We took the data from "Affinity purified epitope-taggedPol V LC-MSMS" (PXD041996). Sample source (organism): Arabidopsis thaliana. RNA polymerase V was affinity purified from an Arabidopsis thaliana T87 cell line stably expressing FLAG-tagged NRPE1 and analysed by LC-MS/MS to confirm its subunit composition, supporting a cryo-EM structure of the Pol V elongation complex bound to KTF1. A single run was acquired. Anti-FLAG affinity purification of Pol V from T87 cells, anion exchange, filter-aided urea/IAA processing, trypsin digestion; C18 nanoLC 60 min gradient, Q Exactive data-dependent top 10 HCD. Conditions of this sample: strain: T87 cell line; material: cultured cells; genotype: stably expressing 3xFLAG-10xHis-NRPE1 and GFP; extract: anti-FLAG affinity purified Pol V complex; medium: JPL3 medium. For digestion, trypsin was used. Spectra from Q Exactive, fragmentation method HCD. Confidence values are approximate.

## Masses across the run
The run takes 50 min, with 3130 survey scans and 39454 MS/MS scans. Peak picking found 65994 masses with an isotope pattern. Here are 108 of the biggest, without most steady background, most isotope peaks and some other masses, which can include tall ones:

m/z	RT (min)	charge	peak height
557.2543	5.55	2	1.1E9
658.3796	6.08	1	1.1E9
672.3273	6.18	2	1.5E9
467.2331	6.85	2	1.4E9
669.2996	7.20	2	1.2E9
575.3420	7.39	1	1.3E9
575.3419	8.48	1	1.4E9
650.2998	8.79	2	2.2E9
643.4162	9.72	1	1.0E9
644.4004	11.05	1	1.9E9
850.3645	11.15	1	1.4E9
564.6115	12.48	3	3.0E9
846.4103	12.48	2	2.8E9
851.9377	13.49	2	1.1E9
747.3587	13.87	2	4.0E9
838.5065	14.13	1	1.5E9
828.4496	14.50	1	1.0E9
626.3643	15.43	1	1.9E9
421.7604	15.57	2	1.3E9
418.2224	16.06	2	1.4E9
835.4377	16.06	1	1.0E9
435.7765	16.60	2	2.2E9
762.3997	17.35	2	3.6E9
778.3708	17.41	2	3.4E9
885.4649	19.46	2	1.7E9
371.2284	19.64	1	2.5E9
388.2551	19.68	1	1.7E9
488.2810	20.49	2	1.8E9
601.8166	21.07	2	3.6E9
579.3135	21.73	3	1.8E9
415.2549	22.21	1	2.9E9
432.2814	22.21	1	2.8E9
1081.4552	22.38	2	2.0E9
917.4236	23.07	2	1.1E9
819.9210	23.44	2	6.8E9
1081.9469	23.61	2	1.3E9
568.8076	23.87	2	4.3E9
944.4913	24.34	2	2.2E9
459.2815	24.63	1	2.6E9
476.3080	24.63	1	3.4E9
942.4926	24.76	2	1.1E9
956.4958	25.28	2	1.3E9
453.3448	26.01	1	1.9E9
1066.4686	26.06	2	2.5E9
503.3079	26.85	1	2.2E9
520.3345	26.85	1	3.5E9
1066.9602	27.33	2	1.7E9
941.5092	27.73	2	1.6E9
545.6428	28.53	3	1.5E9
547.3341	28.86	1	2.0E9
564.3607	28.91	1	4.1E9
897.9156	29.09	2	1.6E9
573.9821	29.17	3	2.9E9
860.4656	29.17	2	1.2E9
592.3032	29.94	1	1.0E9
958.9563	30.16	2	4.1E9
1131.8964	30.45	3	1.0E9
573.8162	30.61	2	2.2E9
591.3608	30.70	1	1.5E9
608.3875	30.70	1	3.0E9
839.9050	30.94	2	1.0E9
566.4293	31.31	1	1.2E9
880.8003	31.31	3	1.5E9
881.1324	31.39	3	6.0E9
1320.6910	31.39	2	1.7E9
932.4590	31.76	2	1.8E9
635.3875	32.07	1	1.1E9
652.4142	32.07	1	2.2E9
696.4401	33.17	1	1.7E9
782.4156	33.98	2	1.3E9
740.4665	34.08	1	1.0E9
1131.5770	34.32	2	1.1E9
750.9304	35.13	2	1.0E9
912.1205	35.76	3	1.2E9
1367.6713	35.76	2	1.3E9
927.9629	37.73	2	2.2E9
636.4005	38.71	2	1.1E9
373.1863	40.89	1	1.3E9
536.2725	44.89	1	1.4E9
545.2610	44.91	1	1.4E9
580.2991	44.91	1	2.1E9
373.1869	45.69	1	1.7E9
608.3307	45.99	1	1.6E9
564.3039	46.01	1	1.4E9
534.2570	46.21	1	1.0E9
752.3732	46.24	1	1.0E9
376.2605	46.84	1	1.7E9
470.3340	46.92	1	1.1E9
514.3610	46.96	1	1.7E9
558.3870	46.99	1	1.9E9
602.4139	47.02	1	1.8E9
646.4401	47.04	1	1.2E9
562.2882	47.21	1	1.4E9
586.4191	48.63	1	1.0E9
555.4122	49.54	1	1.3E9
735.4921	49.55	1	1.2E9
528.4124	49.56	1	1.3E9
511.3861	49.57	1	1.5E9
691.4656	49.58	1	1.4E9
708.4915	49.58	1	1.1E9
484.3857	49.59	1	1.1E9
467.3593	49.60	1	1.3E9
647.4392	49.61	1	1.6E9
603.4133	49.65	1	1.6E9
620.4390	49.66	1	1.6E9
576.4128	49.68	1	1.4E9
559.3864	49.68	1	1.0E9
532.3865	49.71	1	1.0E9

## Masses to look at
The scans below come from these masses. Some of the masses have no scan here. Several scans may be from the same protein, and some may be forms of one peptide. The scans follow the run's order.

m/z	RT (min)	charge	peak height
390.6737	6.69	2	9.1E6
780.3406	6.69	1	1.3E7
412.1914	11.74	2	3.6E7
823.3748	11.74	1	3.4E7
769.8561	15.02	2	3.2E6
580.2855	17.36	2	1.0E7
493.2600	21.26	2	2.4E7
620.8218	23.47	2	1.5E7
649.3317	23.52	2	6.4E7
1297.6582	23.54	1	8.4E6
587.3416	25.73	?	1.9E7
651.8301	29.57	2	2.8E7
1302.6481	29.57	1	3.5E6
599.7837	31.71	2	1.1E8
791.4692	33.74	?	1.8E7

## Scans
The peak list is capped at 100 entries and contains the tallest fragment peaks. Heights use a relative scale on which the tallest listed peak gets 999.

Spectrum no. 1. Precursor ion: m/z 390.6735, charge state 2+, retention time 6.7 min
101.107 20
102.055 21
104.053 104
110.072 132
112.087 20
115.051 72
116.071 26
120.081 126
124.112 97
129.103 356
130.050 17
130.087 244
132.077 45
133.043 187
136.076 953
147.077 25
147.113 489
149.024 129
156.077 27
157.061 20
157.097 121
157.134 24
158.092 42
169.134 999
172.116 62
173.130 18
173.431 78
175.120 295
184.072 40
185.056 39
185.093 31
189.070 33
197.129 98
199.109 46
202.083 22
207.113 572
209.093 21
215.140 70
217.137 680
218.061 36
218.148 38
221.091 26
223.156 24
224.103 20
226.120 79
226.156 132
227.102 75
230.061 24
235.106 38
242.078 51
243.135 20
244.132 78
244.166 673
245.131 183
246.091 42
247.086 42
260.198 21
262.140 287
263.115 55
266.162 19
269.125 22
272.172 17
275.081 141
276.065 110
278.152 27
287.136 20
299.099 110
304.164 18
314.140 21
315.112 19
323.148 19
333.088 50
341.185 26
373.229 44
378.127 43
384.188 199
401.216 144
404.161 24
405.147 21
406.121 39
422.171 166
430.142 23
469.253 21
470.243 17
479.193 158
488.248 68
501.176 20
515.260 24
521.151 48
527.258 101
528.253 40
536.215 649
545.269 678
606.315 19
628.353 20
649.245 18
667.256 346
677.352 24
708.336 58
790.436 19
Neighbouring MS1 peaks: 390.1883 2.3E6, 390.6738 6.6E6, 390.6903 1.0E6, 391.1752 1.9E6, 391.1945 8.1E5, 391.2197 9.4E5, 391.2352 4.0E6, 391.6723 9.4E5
Interpretation: IMGGC[Carbamidomethyl]DK
Confidence in the match: 99%
Ion assignments: immonium K (101.107); immonium M (104.053); y1-18 (129.103); y1-17 (130.087); immonium C(cam) (133.043); y1 (147.113); a2 (217.137); y2-18 (244.132); b2 (245.131); int MGG (246.091); y2 (262.140); int GGC[Carbamidomethyl] (275.081); int GC[Carbamidomethyl]D (333.088); y3-18 (404.161); y3-17 (405.147); int MGGC[Carbamidomethyl] (406.121); y3 (422.171); y4 (479.193); y5 (536.215); y6-18 (649.245); y6 (667.256)

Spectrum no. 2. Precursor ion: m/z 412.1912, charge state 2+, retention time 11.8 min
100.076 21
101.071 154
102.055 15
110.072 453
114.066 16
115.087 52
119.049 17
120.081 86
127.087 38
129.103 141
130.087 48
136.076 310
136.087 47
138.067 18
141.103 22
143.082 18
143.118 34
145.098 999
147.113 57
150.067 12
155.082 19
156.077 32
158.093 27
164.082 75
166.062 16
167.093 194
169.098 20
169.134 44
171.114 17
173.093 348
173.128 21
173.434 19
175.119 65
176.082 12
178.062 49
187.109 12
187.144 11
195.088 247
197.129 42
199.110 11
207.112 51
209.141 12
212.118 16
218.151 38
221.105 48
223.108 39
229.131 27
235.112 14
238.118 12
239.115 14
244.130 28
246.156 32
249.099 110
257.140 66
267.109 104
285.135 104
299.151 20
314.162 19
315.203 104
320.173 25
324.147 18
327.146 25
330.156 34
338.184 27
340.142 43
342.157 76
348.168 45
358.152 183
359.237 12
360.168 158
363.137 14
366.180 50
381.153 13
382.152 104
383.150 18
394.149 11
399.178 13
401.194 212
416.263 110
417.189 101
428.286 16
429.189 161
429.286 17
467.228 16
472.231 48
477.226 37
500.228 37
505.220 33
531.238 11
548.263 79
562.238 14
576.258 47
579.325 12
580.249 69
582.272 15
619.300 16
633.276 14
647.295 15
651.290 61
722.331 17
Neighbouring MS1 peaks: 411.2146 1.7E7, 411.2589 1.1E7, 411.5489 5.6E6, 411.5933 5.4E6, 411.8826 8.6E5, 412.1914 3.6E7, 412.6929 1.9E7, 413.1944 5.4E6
Interpretation: TAAYGHFG
Confidence in the match: 99%
Ion assignments: immonium H (110.072); immonium F (120.081); immonium Y (136.076); a2 (145.098); b2-18 (155.082); b2 (173.093); y2 (223.108); b3 (244.130); y3-18 (342.157); int YGH (358.152); y3 (360.168); y4-18 (399.178); y4 (417.189); int AYGH (429.189); int YGHF (505.220); y5 (580.249); y6 (651.290); y7 (722.331)

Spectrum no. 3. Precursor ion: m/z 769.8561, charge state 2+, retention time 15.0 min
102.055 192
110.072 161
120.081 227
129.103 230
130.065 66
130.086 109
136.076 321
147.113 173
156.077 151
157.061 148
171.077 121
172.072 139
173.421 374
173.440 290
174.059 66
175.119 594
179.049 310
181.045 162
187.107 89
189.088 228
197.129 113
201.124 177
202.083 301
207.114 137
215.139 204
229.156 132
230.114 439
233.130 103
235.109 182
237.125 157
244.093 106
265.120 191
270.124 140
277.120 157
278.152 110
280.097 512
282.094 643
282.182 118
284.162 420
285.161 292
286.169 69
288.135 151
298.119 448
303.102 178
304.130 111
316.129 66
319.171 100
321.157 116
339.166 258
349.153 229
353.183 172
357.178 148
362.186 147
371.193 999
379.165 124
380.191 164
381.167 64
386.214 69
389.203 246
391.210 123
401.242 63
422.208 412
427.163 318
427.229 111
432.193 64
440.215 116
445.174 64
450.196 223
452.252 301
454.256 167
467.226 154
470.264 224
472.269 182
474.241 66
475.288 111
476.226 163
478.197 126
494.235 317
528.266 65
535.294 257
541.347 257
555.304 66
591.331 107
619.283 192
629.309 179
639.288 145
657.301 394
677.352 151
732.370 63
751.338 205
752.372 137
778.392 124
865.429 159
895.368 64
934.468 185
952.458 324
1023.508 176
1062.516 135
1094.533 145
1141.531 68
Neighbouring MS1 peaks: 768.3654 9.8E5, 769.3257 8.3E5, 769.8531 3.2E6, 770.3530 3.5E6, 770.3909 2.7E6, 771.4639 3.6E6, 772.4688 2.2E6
Interpretation: EWEAASSTSDNTIK
Confidence in the match: 90%
Ion assignments: a1 (102.055); y1-18 (129.103); y1-17 (130.086); y1 (147.113); a2 (288.135); b2-18 (298.119); b2 (316.129); b3-18 (427.163); b3 (445.174); y4 (475.288); y6 (677.352); y7 (778.392); y8 (865.429); y9 (952.458); y10 (1023.508); y11 (1094.533)

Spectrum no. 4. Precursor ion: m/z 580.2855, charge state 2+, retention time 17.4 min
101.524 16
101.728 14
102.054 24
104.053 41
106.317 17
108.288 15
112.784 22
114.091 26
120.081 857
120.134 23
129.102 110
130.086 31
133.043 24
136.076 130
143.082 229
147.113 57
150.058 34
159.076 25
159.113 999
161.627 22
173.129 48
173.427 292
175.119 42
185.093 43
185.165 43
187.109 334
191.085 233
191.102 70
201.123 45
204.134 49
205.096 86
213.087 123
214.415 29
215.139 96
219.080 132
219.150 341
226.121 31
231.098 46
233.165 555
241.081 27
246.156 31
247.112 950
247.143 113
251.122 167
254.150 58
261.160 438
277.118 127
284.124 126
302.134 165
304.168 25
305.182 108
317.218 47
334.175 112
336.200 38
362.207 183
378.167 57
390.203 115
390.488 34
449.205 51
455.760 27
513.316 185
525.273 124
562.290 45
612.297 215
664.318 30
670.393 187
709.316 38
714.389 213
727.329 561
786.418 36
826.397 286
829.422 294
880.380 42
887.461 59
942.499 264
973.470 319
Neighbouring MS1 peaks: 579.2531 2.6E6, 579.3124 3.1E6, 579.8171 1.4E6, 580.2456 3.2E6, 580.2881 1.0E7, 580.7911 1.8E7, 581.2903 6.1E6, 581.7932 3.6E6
Interpretation: SVFVDSYGTGK
Confidence in the match: 99%
Ion assignments: immonium F (120.081); y1-18 (129.102); y1-17 (130.086); immonium Y (136.076); y1 (147.113); a2 (159.113); b2 (187.109); y2 (204.134); int VDS-18 (284.124); int VDS (302.134); y3 (305.182); b3 (334.175); y4 (362.207); int FVDS (449.205); y5 (525.273); y6 (612.297); y7-18 (709.316); y7 (727.329); y8 (826.397); y9 (973.470)

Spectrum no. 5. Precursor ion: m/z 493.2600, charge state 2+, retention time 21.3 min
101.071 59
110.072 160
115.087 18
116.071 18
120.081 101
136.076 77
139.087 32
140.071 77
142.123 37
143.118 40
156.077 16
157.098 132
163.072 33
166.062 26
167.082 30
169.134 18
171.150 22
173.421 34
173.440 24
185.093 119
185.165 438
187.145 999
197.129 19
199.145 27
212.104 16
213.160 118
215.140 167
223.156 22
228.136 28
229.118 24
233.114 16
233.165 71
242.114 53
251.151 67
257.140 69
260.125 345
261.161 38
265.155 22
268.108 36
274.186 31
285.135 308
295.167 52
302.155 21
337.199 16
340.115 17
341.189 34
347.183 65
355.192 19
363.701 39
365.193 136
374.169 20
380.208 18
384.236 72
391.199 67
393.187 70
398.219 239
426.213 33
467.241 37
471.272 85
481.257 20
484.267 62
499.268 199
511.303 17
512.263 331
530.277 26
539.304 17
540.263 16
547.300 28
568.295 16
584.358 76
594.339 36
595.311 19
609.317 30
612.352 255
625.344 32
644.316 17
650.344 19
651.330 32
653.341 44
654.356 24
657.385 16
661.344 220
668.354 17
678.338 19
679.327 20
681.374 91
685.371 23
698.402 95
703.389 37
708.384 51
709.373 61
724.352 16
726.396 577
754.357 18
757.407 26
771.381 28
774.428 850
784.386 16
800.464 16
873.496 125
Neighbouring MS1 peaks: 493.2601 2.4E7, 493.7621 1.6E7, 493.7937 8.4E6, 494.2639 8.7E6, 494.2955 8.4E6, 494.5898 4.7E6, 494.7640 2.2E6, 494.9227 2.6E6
Interpretation: TIFHLNPSG
Confidence in the match: 98%
Ion assignments: immonium H (110.072); immonium F (120.081); y2 (163.072); a2 (187.145); b2-18 (197.129); b2 (215.140); y3-18 (242.114); y3 (260.125); b6-17^2 (355.192); b6^2 (363.701); int HLN (365.193); y4 (374.169); int IFH (398.219); a4 (471.272); b4-18 (481.257); b4 (499.268); int IFHL (511.303); int FHLN (512.263); a5 (584.358); b5-18 (594.339); b5 (612.352); a6 (698.402); b6-18 (708.384); b6-17 (709.373); b6 (726.396); y7-17 (754.357); y7 (771.381)

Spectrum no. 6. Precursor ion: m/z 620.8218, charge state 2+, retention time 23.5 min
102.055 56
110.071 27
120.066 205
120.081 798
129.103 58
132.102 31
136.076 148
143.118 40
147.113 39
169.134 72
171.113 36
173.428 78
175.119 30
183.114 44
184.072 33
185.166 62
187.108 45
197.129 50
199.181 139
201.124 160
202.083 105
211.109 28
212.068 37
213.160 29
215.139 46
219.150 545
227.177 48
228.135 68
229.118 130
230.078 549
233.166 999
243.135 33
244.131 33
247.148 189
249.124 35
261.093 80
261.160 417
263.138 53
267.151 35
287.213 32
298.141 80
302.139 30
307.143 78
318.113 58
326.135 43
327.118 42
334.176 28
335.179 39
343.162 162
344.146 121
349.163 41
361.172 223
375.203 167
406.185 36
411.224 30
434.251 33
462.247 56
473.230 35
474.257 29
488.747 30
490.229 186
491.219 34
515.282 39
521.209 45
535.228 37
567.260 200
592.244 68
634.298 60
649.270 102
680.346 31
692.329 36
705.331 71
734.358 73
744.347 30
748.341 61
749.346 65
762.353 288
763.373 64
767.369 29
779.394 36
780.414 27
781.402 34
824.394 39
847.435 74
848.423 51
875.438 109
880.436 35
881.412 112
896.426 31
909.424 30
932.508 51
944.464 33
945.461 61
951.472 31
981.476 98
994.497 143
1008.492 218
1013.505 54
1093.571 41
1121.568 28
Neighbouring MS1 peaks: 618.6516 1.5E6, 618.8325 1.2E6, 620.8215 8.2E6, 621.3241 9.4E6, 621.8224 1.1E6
Interpretation: FVIGGPHGDAGLT
Confidence in the match: 99%
Ion assignments: y1-18 (102.055); immonium H (110.071); y1 (120.066); immonium F (120.081); y2-18 (215.139); a2 (219.150); int IGG (228.135); b2 (247.148); int GGPH (349.163); y11-18^2 (488.747); int PHGDAG (535.228); y8 (767.369); y9 (824.394); b9 (880.436); y10 (881.412); b10 (951.472); y11 (994.497); b11 (1008.492); y12 (1093.571); b12 (1121.568)

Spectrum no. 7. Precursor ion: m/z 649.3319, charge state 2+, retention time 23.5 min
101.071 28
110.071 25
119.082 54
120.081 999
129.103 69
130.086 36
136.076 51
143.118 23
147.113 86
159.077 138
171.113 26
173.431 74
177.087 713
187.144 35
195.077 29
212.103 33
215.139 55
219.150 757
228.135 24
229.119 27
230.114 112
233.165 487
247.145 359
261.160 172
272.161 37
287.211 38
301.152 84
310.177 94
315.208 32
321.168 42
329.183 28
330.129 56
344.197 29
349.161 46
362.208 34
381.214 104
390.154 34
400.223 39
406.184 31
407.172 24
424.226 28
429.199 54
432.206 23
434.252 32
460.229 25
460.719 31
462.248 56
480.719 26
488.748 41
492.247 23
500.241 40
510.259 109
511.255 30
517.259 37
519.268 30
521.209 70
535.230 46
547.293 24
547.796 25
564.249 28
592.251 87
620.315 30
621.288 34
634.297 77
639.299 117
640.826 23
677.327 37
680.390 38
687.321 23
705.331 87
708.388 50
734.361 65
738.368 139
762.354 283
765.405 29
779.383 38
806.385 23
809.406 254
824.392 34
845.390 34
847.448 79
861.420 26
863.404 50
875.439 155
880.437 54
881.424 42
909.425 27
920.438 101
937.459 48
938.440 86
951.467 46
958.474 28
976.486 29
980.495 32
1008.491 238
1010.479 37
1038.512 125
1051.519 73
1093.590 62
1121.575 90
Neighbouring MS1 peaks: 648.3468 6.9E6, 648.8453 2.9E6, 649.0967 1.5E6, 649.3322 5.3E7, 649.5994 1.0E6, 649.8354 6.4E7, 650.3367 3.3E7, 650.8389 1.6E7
Compared with scan 6, this peptide measures about 57.02 Da heavier. Recurring here: that scan's b2, b9, b10, b11 and b12. Moved by the same mass: scan 6's y1 to 177.087 (y2 here), y8 to 824.392 (y9 here), y10 to 938.440 (y11 here), y11 to 1051.519 (y12 here).
Interpretation: FVIGGPHGDAGLTG
Confidence in the match: 99%
Ion assignments: immonium H (110.071); immonium F (120.081); int IG-28 (143.118); y2-18 (159.077); int IG (171.113); y2 (177.087); int LT-28 (187.144); int GGP (212.103); int LT (215.139); a2 (219.150); int IGG (228.135); b2 (247.145); y3-18 (272.161); y4-18 (329.183); int GGPH (349.161); y5-18 (400.223); y10-18^2 (432.206); y11-18^2 (460.719); y12-18^2 (517.259); int PHGDAG (535.230); a7 (680.390); b7 (708.388); b8 (765.405); y9-18 (806.385); y9 (824.392); y10-18 (863.404); b9 (880.437); y11 (938.440); b10 (951.467); a11 (980.495); b11 (1008.491); y12 (1051.519); b12 (1121.575)

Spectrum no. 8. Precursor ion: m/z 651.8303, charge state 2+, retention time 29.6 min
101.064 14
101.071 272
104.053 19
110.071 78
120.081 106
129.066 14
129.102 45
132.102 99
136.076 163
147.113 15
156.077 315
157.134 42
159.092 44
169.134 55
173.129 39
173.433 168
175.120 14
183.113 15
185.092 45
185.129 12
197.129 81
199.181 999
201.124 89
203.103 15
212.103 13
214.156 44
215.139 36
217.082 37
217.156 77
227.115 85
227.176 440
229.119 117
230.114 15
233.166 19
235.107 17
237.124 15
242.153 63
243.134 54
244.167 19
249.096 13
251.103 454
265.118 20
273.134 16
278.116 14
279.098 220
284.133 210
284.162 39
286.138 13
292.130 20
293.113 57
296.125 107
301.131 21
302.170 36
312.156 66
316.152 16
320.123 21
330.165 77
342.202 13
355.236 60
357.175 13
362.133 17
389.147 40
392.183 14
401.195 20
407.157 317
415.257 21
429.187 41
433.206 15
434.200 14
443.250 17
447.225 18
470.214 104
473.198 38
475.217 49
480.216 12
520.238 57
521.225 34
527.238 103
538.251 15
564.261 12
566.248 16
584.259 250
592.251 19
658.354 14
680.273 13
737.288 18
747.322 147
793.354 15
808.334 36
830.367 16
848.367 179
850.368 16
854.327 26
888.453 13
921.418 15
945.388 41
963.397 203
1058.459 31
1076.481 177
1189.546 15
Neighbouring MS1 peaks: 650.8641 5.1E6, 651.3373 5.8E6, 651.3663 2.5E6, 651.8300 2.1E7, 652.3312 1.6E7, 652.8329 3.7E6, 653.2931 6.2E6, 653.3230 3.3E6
Interpretation: IIIDTYGGWGAH
Confidence in the match: 99%
Ion assignments: int GA-28 (101.071); immonium H (110.071); int GA (129.066); immonium Y (136.076); y1 (156.077); immonium W (159.092); a2 (199.181); int ID-28 (201.124); int DT (217.082); y2 (227.115); b2 (227.176); int ID (229.119); int TY-28 (237.124); int TY (265.118); int YGG (278.116); y3 (284.133); int GGW (301.131); int IDT-18 (312.156); int IDT (330.165); int IID (342.202); int IIDT (443.250); y4 (470.214); y9-18^2 (473.198); y5 (527.238); y6 (584.259); y7 (747.322); y8 (848.367); y9-18 (945.388); y9 (963.397); y10 (1076.481)

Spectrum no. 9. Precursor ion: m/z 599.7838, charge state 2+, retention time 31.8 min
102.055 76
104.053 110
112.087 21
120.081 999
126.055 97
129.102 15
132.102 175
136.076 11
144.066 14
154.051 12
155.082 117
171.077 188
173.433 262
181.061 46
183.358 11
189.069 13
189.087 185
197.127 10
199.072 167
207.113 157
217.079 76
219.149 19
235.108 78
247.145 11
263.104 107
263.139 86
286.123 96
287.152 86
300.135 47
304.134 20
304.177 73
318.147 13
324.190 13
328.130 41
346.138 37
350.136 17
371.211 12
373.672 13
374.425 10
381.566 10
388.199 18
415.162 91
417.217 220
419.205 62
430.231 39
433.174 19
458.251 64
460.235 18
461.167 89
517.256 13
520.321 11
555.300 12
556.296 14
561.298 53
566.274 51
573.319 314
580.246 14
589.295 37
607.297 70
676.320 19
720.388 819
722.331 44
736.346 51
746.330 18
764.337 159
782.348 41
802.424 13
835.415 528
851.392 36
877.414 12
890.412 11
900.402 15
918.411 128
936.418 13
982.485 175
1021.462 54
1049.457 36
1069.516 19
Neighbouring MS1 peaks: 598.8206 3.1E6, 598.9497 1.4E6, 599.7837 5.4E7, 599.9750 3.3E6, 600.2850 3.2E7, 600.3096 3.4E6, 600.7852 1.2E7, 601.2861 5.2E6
Interpretation: ESFDFRPGMI
Confidence in the match: 99%
Ion assignments: a1 (102.055); immonium M (104.053); immonium R-17 (112.087); immonium F (120.081); y1 (132.102); int PG (155.082); int GM (189.069); a2 (189.087); b2-18 (199.072); int SF-28 (207.113); b2 (217.079); int SF (235.108); int FD (263.104); y2 (263.139); int PGM (286.123); int FR (304.177); b3-18 (346.138); int SFD (350.136); y4 (417.217); int DFR (419.205); int FRPG (458.251); b4-18 (461.167); y5-17 (556.296); int FDFR (566.274); y5 (573.319); y6 (720.388); b6-18 (764.337); b6 (782.348); y7 (835.415); b8-18 (918.411); b8 (936.418); y8 (982.485); b9-18 (1049.457); y9 (1069.516)

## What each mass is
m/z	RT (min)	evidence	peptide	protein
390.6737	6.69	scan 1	IMGGC[Carbamidomethyl]DK	RPS6B
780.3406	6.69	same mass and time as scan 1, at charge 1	IMGGC[Carbamidomethyl]DK	RPS6B
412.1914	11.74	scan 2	TAAYGHFG	METK4 (or a close relative)
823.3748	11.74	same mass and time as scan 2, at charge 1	TAAYGHFG	METK4 (or a close relative)
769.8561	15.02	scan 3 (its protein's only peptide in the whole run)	EWEAASSTSDNTIK	ROS3 (rests on one peptide)
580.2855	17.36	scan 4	SVFVDSYGTGK	METK4
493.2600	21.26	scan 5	TIFHLNPSG	METK4 (or a close relative)
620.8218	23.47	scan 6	FVIGGPHGDAGLT	METK4 (or a close relative)
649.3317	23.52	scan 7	FVIGGPHGDAGLTG	METK4 (or a close relative)
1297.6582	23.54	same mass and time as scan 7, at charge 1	FVIGGPHGDAGLTG	METK4 (or a close relative)
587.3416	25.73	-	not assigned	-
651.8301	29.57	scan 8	IIIDTYGGWGAH	METK4 (or a close relative)
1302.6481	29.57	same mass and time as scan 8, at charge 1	IIIDTYGGWGAH	METK4 (or a close relative)
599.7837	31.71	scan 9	ESFDFRPGMI	METK4
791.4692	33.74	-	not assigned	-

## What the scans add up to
- Scans 2, 4, 5, 6, 7, 8 and 9: 7 peptides of S-adenosylmethionine synthase 4 (METK4, Q9LUT2). These scans cover residues 228-236, 238-251, 254-265, 317-327, 339-348 and 365-372 of its 393 residues. 5 of the peptides could also come from a close relative.